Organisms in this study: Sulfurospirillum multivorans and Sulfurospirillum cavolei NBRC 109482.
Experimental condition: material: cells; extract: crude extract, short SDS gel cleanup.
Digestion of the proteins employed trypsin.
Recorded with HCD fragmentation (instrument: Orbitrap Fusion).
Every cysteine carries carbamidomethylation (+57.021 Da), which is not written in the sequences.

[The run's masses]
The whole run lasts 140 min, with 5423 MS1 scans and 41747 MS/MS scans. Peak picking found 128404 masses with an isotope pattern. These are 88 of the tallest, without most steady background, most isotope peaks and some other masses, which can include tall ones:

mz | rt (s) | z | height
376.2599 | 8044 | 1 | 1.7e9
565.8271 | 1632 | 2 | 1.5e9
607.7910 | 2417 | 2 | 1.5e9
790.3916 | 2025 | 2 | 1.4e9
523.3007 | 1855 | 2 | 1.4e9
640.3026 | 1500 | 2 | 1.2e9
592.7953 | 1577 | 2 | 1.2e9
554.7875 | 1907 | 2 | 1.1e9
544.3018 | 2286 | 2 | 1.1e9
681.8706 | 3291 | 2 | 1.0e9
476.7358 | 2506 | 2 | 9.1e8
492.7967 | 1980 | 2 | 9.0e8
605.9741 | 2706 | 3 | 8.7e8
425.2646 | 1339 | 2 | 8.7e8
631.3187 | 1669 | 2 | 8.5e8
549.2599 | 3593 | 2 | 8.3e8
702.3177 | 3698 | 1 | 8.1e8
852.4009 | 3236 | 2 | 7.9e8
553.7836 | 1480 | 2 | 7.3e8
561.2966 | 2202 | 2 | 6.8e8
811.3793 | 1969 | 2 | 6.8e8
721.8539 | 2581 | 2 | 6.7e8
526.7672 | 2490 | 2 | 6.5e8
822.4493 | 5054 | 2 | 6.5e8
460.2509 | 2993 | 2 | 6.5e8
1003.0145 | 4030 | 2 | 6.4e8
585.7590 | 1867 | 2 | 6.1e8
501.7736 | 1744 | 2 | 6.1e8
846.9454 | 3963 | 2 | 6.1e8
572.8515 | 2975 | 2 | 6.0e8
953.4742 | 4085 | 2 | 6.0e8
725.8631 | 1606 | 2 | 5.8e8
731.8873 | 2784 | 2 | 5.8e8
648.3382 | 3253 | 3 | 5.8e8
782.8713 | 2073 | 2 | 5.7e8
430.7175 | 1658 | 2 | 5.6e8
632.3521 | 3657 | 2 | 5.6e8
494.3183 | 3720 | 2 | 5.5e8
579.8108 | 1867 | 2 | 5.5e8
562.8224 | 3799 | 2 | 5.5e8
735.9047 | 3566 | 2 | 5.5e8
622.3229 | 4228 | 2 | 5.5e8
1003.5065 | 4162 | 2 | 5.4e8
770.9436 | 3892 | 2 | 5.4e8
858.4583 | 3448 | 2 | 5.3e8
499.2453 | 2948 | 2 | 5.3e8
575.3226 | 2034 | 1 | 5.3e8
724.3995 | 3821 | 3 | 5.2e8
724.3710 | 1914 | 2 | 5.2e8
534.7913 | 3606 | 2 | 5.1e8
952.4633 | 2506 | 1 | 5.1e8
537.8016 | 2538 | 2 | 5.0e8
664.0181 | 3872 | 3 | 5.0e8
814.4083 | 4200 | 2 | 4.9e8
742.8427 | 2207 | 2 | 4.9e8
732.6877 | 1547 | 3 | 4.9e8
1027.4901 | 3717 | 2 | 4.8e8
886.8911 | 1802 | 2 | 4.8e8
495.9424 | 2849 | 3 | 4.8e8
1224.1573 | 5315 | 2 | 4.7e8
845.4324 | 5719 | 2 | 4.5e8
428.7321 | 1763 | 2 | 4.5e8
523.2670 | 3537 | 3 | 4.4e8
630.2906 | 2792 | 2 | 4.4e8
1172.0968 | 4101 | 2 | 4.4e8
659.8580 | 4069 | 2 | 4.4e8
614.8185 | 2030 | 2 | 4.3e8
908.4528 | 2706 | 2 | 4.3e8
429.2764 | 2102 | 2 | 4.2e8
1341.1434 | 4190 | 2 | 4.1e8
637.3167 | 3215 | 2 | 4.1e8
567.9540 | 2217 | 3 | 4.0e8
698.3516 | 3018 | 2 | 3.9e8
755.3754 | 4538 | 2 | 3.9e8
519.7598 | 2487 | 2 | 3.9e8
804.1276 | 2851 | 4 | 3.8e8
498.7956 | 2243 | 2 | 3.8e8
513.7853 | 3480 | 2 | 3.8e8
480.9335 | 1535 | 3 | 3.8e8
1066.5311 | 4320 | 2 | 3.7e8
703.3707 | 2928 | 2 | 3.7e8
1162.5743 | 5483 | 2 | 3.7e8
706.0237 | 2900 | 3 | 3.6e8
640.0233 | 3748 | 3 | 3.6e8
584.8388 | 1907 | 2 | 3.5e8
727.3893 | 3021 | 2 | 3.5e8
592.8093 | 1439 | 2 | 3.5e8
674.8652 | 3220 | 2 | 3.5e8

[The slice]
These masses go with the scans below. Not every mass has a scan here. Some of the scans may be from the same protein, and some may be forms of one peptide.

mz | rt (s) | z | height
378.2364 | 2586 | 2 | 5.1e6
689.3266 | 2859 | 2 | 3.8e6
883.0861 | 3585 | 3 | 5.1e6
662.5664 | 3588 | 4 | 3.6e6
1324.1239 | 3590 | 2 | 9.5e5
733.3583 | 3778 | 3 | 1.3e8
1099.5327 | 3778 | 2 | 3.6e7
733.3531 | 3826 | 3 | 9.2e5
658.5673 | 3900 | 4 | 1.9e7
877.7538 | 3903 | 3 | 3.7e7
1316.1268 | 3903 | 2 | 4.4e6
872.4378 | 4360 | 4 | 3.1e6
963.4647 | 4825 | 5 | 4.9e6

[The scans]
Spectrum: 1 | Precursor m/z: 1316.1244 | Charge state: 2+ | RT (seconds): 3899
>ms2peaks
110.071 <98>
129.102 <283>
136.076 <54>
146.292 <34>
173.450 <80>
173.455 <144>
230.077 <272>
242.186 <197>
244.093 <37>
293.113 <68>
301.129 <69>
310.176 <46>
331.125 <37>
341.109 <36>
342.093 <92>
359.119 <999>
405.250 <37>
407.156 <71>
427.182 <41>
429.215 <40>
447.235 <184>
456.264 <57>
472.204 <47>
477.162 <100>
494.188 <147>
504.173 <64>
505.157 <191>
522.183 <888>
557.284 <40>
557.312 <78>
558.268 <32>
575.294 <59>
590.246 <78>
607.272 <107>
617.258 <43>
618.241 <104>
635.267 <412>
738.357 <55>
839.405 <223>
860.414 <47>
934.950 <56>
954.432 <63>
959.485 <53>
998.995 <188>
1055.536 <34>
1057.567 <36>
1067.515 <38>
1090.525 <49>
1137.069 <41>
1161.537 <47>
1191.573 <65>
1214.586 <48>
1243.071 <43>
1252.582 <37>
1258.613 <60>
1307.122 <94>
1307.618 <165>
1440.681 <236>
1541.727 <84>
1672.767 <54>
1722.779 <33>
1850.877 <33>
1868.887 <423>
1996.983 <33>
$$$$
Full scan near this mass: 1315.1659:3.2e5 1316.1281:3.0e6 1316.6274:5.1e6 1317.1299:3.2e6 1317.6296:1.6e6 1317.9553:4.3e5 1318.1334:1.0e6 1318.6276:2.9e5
Leading candidate: DNEYLKPVMTPEFLDTYQHYK (99%)
Peak labels:
110.071  imm. H
129.102  y(1)-H2O
136.076  imm. Y
230.077  b(2)
242.186  int. LK
244.093  int. NE
293.113  int. EY
301.129  int. HY
310.176  y(2)
331.125  a(3)
341.109  b(3)-H2O
342.093  b(3)-NH3
359.119  b(3)
405.250  int. YLK
407.156  int. NEY
429.215  int. PVMT
447.235  y(3)
456.264  int. KPVM
494.188  a(4)
504.173  b(4)-H2O
505.157  b(4)-NH3
522.183  b(4)
557.284  y(4)-H2O
558.268  y(4)-NH3
575.294  y(4)
607.272  a(5)
617.258  b(5)-H2O
618.241  b(5)-NH3
635.267  b(5)
738.357  y(5)
839.405  y(6)
860.414  b(7)
934.950  y(15)++
954.432  y(7)
959.485  b(8)
998.995  y(16)++
1055.536  y(17)++
1067.515  y(8)
1090.525  b(9)
1137.069  y(18)++
1161.537  b(19)++
1191.573  b(10)
1214.586  y(9)
1243.071  b(20)++
1258.613  y(20)++
1307.122  precursor-H2O++
1307.618  precursor-NH3++
1440.681  y(11)
1541.727  y(12)
1672.767  y(13)
1850.877  y(15)-H2O
1868.887  y(15)
1996.983  y(16)

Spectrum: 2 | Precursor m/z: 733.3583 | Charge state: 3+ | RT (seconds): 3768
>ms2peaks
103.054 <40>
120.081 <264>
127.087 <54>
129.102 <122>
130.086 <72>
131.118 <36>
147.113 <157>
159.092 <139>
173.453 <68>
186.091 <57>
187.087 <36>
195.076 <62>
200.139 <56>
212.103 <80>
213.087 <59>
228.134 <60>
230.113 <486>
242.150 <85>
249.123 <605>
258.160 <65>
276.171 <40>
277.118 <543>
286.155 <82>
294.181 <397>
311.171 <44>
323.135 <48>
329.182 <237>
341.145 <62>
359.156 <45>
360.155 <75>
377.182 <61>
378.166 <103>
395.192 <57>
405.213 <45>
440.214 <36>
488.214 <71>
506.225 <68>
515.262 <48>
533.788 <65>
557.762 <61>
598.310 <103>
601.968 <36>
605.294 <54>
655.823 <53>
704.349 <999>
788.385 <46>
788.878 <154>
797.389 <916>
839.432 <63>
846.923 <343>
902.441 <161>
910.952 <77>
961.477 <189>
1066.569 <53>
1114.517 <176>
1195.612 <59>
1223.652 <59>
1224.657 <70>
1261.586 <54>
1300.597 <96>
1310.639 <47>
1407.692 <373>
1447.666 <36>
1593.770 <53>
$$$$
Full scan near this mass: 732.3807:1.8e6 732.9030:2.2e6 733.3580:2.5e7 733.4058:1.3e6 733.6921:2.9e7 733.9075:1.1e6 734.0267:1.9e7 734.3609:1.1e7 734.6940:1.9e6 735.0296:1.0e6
Leading candidate: FETQVWPDEARPTAFEFK (99%)
Peak labels:
120.081  imm. F
129.102  y(1)-H2O
130.086  y(1)-NH3
147.113  y(1)
159.092  imm. W
200.139  int. QV-CO
212.103  int. TQ-H2O
213.087  int. PD
228.134  int. QV
230.113  int. TQ
249.123  a(2)
258.160  int. VW-CO
276.171  y(2)-H2O
277.118  b(2)
286.155  int. VW
294.181  y(2)
311.171  int. TQV-H2O
329.182  int. TQV
341.145  int. ETQ-H2O
359.156  int. ETQ
360.155  b(3)-H2O
378.166  b(3)
405.213  y(3)-H2O
488.214  b(4)-H2O
506.225  b(4)
515.262  int. TQVW
533.788  y(9)++
598.310  y(10)++
605.294  b(5)
655.823  y(11)++
704.349  y(12)++
788.385  y(13)-H2O++
788.878  y(13)-NH3++
797.389  y(13)++
839.432  y(7)
846.923  y(14)++
902.441  y(15)-NH3++
910.952  y(15)++
961.477  y(16)++
1066.569  y(9)
1195.612  y(10)
1310.639  y(11)
1407.692  y(12)
1593.770  y(13)

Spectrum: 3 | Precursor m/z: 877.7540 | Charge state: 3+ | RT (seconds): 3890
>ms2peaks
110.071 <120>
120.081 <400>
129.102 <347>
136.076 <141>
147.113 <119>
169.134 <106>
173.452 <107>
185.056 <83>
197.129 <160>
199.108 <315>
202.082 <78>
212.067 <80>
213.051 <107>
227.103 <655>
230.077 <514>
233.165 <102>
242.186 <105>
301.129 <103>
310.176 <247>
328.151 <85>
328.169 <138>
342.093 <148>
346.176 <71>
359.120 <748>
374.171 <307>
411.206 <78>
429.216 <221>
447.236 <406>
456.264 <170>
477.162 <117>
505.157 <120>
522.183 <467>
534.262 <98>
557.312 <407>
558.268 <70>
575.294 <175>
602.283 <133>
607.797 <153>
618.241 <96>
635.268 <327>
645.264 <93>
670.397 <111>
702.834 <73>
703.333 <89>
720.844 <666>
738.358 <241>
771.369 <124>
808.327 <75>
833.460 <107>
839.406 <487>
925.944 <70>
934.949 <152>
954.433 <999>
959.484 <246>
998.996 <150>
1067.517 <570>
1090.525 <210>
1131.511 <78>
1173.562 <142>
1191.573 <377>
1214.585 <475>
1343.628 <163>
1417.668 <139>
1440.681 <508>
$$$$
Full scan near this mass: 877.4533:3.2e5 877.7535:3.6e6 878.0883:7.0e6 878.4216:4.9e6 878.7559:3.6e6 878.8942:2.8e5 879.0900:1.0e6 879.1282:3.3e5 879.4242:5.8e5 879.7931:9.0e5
The same neutral mass as scan 1, at another charge and at about the same time. The peaks in common include that scan's y(5), y(6), y(7), y(8), y(9), y(11), y(15)++ and y(16)++.
Leading candidate: DNEYLKPVMTPEFLDTYQHYK (99%)
Peak labels:
110.071  imm. H
120.081  imm. F
129.102  y(1)-H2O
136.076  imm. Y
147.113  y(1)
169.134  int. PV-CO
197.129  int. PV
199.108  int. TP
202.082  a(2)
212.067  b(2)-H2O
213.051  b(2)-NH3
227.103  int. PE
230.077  b(2)
242.186  int. LK
301.129  int. HY
310.176  y(2)
328.151  int. TPE
328.169  int. PVM
342.093  b(3)-NH3
359.120  b(3)
374.171  int. PEF
429.216  int. PVMT
447.236  y(3)
456.264  int. KPVM
505.157  b(4)-NH3
522.183  b(4)
534.262  y(8)++
558.268  y(4)-NH3
575.294  y(4)
602.283  int. PEFLD
607.797  y(9)++
618.241  b(5)-NH3
635.268  b(5)
703.333  int. PEFLDT
720.844  y(11)++
738.358  y(5)
771.369  y(12)++
839.406  y(6)
925.944  y(15)-H2O++
934.949  y(15)++
954.433  y(7)
959.484  b(8)
998.996  y(16)++
1067.517  y(8)
1090.525  b(9)
1173.562  b(10)-H2O
1191.573  b(10)
1214.585  y(9)
1343.628  y(10)
1417.668  b(12)
1440.681  y(11)

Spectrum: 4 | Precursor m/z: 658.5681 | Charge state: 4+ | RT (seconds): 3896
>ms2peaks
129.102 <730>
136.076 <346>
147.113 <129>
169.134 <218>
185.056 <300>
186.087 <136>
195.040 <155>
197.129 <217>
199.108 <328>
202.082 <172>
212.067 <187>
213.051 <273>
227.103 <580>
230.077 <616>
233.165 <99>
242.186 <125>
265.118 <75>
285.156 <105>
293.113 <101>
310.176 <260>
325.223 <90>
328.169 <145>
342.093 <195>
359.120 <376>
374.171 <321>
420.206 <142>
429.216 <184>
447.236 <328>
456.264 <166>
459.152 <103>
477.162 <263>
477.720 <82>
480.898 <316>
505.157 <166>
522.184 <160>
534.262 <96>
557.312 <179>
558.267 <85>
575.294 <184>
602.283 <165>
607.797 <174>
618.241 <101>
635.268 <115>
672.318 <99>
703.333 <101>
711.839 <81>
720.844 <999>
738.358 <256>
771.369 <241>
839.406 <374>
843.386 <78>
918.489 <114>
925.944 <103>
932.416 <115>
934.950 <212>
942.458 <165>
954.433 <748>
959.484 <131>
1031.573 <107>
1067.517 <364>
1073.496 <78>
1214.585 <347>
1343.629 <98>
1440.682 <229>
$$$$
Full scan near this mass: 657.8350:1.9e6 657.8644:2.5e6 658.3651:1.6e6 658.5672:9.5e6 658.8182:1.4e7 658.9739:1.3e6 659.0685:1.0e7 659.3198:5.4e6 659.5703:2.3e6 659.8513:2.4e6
Same neutral mass as scan 3, at another charge and at about the same time. Recurring here: scan 3's y(8)++, y(9), y(9)++, y(10), y(11), y(11)++, y(12)++ and y(15)++.
Leading candidate: DNEYLKPVMTPEFLDTYQHYK (99%)
Peak labels:
129.102  y(1)-H2O
136.076  imm. Y
147.113  y(1)
169.134  int. PV-CO
197.129  int. PV
199.108  int. TP
202.082  a(2)
212.067  b(2)-H2O
213.051  b(2)-NH3
227.103  int. PE
230.077  b(2)
242.186  int. LK
265.118  int. TY
293.113  int. EY
310.176  y(2)
325.223  int. KPV
328.169  int. PVM
342.093  b(3)-NH3
359.120  b(3)
374.171  int. PEF
420.206  y(6)++
429.216  int. PVMT
447.236  y(3)
456.264  int. KPVM
477.720  y(7)++
480.898  y(11)+++
505.157  b(4)-NH3
522.184  b(4)
534.262  y(8)++
558.267  y(13)+++
575.294  y(4)
602.283  int. PEFLD
607.797  y(9)++
618.241  b(5)-NH3
635.268  b(5)
672.318  y(10)++
703.333  int. PEFLDT
711.839  y(11)-H2O++
720.844  y(11)++
738.358  y(5)
771.369  y(12)++
839.406  y(6)
843.386  b(7)-NH3
925.944  y(15)-H2O++
934.950  y(15)++
942.458  b(8)-NH3
954.433  y(7)
959.484  b(8)
1067.517  y(8)
1073.496  b(9)-NH3
1214.585  y(9)
1343.629  y(10)
1440.682  y(11)

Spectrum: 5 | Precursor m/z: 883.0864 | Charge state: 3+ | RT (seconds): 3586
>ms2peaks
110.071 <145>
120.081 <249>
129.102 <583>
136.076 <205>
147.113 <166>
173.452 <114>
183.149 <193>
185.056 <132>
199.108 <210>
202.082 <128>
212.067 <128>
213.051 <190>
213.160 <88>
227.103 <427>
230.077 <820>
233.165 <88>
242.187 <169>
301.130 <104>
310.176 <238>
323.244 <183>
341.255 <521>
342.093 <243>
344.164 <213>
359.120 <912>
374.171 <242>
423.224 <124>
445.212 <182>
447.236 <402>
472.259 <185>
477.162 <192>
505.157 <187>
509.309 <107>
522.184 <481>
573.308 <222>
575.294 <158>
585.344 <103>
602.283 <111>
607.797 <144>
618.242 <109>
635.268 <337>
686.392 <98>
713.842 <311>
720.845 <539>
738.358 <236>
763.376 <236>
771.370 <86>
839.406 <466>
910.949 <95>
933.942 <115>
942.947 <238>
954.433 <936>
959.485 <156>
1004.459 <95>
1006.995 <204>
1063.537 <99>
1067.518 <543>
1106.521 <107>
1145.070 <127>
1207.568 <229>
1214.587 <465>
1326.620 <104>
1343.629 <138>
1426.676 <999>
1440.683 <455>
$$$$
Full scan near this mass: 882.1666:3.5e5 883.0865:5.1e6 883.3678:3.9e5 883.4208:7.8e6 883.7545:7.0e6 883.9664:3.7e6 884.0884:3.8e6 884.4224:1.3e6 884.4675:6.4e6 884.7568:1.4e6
Relative to scan 4, this peptide measures about 15.99 Da heavier. Recurring here: that scan's y(7), y(8), y(9), y(9)++, y(10), y(11), y(11)++ and y(12)++. Moved by the same mass, divided by the ion's charge: scan 4's y(15)++ to 942.947.
Leading candidate: DNEYLKPVM(+15.99)TPEFLDTYQHYK (99%)
Peak labels:
110.071  imm. H
120.081  imm. F
129.102  y(1)-H2O
136.076  imm. Y
147.113  y(1)
199.108  int. TP
202.082  a(2)
212.067  b(2)-H2O
213.051  b(2)-NH3
227.103  int. PE
230.077  b(2)
242.187  int. LK
301.130  int. HY
310.176  y(2)
342.093  b(3)-NH3
344.164  int. PVM(+15.99)
359.120  b(3)
374.171  int. PEF
445.212  int. PVM(+15.99)T
447.236  y(3)
472.259  int. KPVM(+15.99)
505.157  b(4)-NH3
522.184  b(4)
575.294  y(4)
602.283  int. PEFLD
607.797  y(9)++
618.242  b(5)-NH3
635.268  b(5)
720.845  y(11)++
738.358  y(5)
771.370  y(12)++
839.406  y(6)
910.949  y(15)-CH4SO++
933.942  y(15)-H2O++
942.947  y(15)++
954.433  y(7)
959.485  b(8)
1006.995  y(16)++
1063.537  y(17)++
1067.518  y(8)
1106.521  b(9)
1145.070  y(18)++
1207.568  b(10)
1214.587  y(9)
1343.629  y(10)
1440.683  y(11)

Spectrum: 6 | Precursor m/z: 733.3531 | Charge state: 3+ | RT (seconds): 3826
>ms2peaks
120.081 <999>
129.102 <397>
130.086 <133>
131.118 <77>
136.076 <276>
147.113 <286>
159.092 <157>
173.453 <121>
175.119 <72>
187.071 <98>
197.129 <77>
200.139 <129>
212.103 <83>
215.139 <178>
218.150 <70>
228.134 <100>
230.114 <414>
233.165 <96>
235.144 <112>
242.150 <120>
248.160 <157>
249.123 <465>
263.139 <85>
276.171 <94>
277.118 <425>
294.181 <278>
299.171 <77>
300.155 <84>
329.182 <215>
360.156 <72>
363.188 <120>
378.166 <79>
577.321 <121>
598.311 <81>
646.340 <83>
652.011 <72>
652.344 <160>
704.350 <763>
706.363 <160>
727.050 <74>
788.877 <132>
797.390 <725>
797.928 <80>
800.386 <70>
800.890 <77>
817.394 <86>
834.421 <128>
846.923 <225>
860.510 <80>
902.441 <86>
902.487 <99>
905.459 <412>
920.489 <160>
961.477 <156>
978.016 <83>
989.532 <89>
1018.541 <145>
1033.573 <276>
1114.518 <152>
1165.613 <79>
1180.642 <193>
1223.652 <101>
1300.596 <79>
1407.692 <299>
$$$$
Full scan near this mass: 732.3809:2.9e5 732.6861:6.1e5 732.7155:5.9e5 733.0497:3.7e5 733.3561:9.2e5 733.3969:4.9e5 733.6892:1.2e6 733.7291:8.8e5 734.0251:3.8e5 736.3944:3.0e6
The same precursor as scan 2. Recurring here: that scan's y(1), y(2), y(10)++, y(12), y(12)++, y(13)++, y(14)++ and y(16)++.
Leading candidate: FETQVWPDEARPTAFEFK (90%)
Peak labels:
120.081  imm. F
129.102  y(1)-H2O
130.086  y(1)-NH3
147.113  y(1)
159.092  imm. W
200.139  int. QV-CO
212.103  int. TQ-H2O
228.134  int. QV
230.114  int. TQ
249.123  a(2)
276.171  y(2)-H2O
277.118  b(2)
294.181  y(2)
329.182  int. TQV
360.156  b(3)-H2O
378.166  b(3)
598.311  y(10)++
704.350  y(12)++
788.877  y(13)-NH3++
797.390  y(13)++
846.923  y(14)++
902.441  y(15)-NH3++
961.477  y(16)++
1407.692  y(12)
Probable co-eluting peptide: VYFKPTPSIFIAQETIDTK, charge 3, m/z 733.40; its peaks: y(2) 248.160, b(2) 263.139, y(3) 363.188, y(5) 577.321, y(6) 706.363, y(7) 834.421, y(8) 905.459, b(8) 920.489, y(9) 1018.541, b(9) 1033.573, y(10) 1165.613, b(10) 1180.642

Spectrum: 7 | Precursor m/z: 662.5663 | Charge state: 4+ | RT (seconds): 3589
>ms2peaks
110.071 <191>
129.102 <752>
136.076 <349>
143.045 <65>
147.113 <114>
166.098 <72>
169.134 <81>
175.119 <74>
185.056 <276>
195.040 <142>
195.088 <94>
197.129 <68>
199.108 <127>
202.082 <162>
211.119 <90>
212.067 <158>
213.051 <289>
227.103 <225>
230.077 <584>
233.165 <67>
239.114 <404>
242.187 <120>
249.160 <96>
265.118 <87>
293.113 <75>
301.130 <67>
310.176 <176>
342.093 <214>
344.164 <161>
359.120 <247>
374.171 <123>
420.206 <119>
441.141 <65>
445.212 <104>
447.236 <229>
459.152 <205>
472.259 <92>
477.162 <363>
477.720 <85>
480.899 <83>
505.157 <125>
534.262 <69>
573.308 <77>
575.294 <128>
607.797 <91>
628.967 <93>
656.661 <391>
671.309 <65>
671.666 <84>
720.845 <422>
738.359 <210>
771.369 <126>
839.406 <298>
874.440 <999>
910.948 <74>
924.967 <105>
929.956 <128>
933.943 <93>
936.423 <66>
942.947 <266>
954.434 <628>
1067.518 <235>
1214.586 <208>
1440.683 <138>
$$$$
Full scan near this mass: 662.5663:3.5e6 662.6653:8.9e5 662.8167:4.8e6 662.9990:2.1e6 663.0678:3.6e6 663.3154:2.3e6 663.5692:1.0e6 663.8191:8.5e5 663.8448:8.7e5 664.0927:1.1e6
Same neutral mass as scan 5, in a different charge state and at about the same time. Recurring here: that scan's y(7), y(8), y(9), y(9)++, y(11), y(11)++, y(12)++ and y(15)++.
Leading candidate: DNEYLKPVM(+15.99)TPEFLDTYQHYK (99%)
Peak labels:
110.071  imm. H
129.102  y(1)-H2O
136.076  imm. Y
147.113  y(1)
169.134  int. PV-CO
197.129  int. PV
199.108  int. TP
202.082  a(2)
212.067  b(2)-H2O
213.051  b(2)-NH3
227.103  int. PE
230.077  b(2)
242.187  int. LK
265.118  int. TY
293.113  int. EY
301.130  int. HY
310.176  y(2)
342.093  b(3)-NH3
344.164  int. PVM(+15.99)
359.120  b(3)
374.171  int. PEF
420.206  y(6)++
445.212  int. PVM(+15.99)T
447.236  y(3)
472.259  int. KPVM(+15.99)
477.720  y(7)++
480.899  y(11)+++
505.157  b(4)-NH3
534.262  y(8)++
575.294  y(4)
607.797  y(9)++
628.967  y(15)+++
671.309  int. PVM(+15.99)TPE
671.666  y(16)+++
720.845  y(11)++
738.359  y(5)
771.369  y(12)++
839.406  y(6)
910.948  y(15)-CH4SO++
933.943  y(15)-H2O++
936.423  y(7)-H2O
942.947  y(15)++
954.434  y(7)
1067.518  y(8)
1214.586  y(9)
1440.683  y(11)

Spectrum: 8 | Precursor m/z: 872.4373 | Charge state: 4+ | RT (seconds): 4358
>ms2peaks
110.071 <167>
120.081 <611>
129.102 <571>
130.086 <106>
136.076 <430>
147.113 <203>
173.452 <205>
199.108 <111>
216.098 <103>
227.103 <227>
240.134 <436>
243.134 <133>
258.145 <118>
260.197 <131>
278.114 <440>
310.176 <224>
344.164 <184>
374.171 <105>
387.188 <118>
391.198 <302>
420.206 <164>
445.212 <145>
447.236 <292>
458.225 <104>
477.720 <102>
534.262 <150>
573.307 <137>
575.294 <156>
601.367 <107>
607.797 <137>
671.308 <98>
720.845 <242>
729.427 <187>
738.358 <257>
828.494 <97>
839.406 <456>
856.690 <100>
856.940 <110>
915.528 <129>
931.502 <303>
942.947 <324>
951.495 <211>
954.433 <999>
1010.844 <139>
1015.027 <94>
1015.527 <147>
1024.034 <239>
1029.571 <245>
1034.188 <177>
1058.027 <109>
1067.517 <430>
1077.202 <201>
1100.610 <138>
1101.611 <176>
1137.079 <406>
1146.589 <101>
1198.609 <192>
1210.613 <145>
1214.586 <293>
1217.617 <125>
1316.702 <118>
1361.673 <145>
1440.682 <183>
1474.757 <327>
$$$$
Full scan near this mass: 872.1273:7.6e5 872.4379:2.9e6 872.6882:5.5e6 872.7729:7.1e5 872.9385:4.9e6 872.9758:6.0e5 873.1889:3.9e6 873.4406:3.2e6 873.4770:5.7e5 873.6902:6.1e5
Against scan 5, this peptide measures about 839.48 Da heavier. Recurring here: that scan's y(6), y(7), y(8), y(9), y(9)++, y(11), y(11)++ and y(15)++. Shifted by that mass: scan 5's b(3) to 1198.609 (b(11) here), b(4) to 1361.673 (b(12) here), b(5) to 1474.757 (b(13) here).
Leading candidate: GSLEALIRDNEYLKPVM(+15.99)TPEFLDTYQHYK (99%)
Peak labels:
110.071  imm. H
120.081  imm. F
129.102  y(1)-H2O
130.086  y(1)-NH3
136.076  imm. Y
147.113  y(1)
199.108  int. TP
227.103  int. PE
240.134  b(3)-H2O
243.134  int. LE
258.145  b(3)
310.176  y(2)
344.164  int. PVM(+15.99)
374.171  int. PEF
387.188  b(4)
420.206  y(6)++
445.212  int. PVM(+15.99)T
447.236  y(3)
458.225  b(5)
477.720  y(7)++
534.262  y(8)++
575.294  y(4)
607.797  y(9)++
671.308  int. PVM(+15.99)TPE
720.845  y(11)++
738.358  y(5)
839.406  y(6)
942.947  y(15)++
954.433  y(7)
1015.027  b(18)-H2O++
1015.527  b(18)-NH3++
1024.034  b(18)++
1034.188  y(25)+++
1067.517  y(8)
1077.202  y(26)+++
1137.079  b(20)++
1198.609  b(11)
1210.613  b(21)++
1214.586  y(9)
1361.673  b(12)
1440.682  y(11)
1474.757  b(13)

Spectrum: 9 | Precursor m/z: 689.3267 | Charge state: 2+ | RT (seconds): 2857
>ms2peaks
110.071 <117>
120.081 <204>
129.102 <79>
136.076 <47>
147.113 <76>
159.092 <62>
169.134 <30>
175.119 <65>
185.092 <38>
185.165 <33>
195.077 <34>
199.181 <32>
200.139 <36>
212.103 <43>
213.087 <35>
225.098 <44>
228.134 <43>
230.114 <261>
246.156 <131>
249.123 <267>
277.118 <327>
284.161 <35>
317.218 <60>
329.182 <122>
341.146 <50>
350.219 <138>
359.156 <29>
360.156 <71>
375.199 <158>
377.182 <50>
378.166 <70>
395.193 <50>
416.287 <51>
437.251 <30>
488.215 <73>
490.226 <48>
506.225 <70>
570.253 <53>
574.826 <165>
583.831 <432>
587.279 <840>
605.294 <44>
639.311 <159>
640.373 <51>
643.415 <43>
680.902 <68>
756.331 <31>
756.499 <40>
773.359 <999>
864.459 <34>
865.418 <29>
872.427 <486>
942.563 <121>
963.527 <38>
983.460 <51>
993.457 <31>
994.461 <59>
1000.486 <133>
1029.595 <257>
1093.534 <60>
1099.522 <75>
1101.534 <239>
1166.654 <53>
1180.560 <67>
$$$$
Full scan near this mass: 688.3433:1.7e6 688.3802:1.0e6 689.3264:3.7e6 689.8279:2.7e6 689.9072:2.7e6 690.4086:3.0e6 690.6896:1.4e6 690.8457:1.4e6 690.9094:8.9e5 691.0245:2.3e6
Relative to scan 6, this peptide measures about 820.40 Da lighter. Shared peaks include that scan's b(2) and b(3). Shifted by that mass: that scan's y(12) to 587.279 (y(5) here).
Leading candidate: FETQVWPDEAR (99%)
Peak labels:
120.081  imm. F
159.092  imm. W
175.119  y(1)
185.092  int. PD-CO
200.139  int. QV-CO
212.103  int. TQ-H2O
213.087  int. PD
228.134  int. QV
230.114  int. TQ
246.156  y(2)
249.123  a(2)
277.118  b(2)
329.182  int. TQV
341.146  int. ETQ-H2O
359.156  int. ETQ
360.156  b(3)-H2O
375.199  y(3)
378.166  b(3)
488.215  b(4)-H2O
490.226  y(4)
506.225  b(4)
570.253  y(5)-NH3
587.279  y(5)
605.294  b(5)
756.331  y(6)-NH3
773.359  y(6)
872.427  y(7)
983.460  y(8)-NH3
1000.486  y(8)
1101.534  y(9)

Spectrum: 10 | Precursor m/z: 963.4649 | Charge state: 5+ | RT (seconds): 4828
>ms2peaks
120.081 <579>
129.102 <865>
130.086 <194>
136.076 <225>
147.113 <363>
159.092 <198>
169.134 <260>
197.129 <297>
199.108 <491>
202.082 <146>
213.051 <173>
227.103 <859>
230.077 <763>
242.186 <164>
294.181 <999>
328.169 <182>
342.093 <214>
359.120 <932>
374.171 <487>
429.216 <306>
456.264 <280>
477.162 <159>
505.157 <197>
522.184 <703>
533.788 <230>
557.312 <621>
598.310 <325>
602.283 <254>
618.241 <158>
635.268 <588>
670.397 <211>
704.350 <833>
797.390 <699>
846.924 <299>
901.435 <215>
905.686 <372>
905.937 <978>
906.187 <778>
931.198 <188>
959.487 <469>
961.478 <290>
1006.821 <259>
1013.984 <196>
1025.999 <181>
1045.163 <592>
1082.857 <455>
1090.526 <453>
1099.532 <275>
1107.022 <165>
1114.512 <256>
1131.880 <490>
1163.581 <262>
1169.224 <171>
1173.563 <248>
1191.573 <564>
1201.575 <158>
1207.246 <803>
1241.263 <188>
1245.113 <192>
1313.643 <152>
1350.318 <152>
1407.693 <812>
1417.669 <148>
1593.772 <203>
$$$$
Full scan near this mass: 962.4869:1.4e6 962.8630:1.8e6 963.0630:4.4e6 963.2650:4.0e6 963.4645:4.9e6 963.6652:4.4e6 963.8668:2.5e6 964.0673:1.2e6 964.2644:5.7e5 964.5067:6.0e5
Leading candidate: DNEYLKPVMTPEFLDTYQHYKFETQVWPDEARPTAFEFK as its M+3 isotope (98%)
Peak labels:
120.081  imm. F
129.102  y(1)-H2O
130.086  y(1)-NH3
136.076  imm. Y
147.113  y(1)
159.092  imm. W
169.134  int. PV-CO
197.129  int. PV
199.108  int. TP
202.082  a(2)
213.051  b(2)-NH3
227.103  int. PE
230.077  b(2)
242.186  int. LK
294.181  y(2)
328.169  int. PVM
342.093  b(3)-NH3
359.120  b(3)
374.171  int. PEF
429.216  int. PVMT
456.264  int. KPVM
505.157  b(4)-NH3
522.184  b(4)
533.788  y(9)++
598.310  y(10)++
602.283  int. PEFLD
618.241  b(5)-NH3
635.268  b(5)
704.350  y(12)++
797.390  y(13)++
846.924  y(14)++
959.487  b(8)
961.478  y(16)++
1006.821  y(24)+++
1025.999  y(17)++
1045.163  y(25)+++
1082.857  y(26)+++
1090.526  b(9)
1099.532  y(18)++
1131.880  y(27)+++
1163.581  y(19)++
1173.563  b(10)-H2O
1191.573  b(10)
1207.246  y(29)+++
1245.113  y(20)++
1313.643  y(21)++
1407.693  y(12)
1417.669  b(12)
1593.772  y(13)

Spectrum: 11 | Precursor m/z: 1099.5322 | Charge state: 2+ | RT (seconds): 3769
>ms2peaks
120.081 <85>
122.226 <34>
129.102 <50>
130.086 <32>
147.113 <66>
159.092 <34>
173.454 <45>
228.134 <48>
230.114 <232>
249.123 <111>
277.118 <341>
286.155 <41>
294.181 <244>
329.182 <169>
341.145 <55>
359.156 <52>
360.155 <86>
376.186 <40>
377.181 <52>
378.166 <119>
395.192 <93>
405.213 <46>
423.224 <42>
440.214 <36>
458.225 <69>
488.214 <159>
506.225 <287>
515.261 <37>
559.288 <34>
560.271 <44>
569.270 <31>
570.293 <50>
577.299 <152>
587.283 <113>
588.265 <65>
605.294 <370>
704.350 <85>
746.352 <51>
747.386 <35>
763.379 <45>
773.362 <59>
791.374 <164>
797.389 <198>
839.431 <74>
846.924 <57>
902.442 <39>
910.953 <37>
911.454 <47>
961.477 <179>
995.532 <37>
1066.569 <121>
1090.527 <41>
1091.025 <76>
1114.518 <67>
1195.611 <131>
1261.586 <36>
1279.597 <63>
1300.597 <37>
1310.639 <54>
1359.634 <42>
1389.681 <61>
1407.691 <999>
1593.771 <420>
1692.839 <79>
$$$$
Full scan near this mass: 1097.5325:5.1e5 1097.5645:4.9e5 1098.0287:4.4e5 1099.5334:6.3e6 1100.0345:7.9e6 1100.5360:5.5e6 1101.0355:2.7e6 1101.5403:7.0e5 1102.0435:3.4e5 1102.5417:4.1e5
Same neutral mass as scan 2, at another charge and at about the same time. Shared peaks include that scan's y(11), y(12), y(12)++, y(13), y(13)++, y(14)++, y(15)++ and y(16)++.
Leading candidate: FETQVWPDEARPTAFEFK (99%)
Peak labels:
120.081  imm. F
129.102  y(1)-H2O
130.086  y(1)-NH3
147.113  y(1)
159.092  imm. W
228.134  int. QV
230.114  int. TQ
249.123  a(2)
277.118  b(2)
286.155  int. VW
294.181  y(2)
329.182  int. TQV
341.145  int. ETQ-H2O
359.156  int. ETQ
360.155  b(3)-H2O
378.166  b(3)
405.213  y(3)-H2O
423.224  y(3)
458.225  int. ETQV
488.214  b(4)-H2O
506.225  b(4)
515.261  int. TQVW
569.270  int. PDEAR
570.293  y(4)
577.299  a(5)
587.283  b(5)-H2O
588.265  b(5)-NH3
605.294  b(5)
704.350  y(12)++
763.379  a(6)
773.362  b(6)-H2O
791.374  b(6)
797.389  y(13)++
839.431  y(7)
846.924  y(14)++
902.442  y(15)-NH3++
910.953  y(15)++
911.454  y(15)++ isotope
961.477  y(16)++
995.532  y(8)
1066.569  y(9)
1090.527  precursor-H2O++
1091.025  precursor-NH3++
1195.611  y(10)
1310.639  y(11)
1359.634  b(11)
1389.681  y(12)-H2O
1407.691  y(12)
1593.771  y(13)
1692.839  y(14)

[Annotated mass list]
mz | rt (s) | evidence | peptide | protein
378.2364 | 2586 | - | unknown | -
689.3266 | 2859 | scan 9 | FETQVWPDEAR | glnA
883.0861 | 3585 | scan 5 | DNEYLKPVM(+15.99)TPEFLDTYQHYK | glnA
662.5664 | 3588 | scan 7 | DNEYLKPVM(+15.99)TPEFLDTYQHYK | glnA
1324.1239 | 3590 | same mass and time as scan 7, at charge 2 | DNEYLKPVM(+15.99)TPEFLDTYQHYK | glnA
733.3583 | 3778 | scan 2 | FETQVWPDEARPTAFEFK | glnA
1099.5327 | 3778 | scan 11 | FETQVWPDEARPTAFEFK | glnA
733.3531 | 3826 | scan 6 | FETQVWPDEARPTAFEFK | glnA
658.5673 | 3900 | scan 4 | DNEYLKPVMTPEFLDTYQHYK | glnA
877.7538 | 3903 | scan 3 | DNEYLKPVMTPEFLDTYQHYK | glnA
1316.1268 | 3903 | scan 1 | DNEYLKPVMTPEFLDTYQHYK | glnA
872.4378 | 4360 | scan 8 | GSLEALIRDNEYLKPVM(+15.99)TPEFLDTYQHYK | glnA
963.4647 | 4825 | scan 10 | DNEYLKPVMTPEFLDTYQHYKFETQVWPDEARPTAFEFK as its M+3 isotope | glnA

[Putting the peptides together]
- Scans 1, 2, 3, 4, 5, 6, 7, 8, 9, 10 and 11: 5 peptides of Glutamine synthetase (glnA, A0AA86E056). These scans cover residues 425-471 of its 476 residues.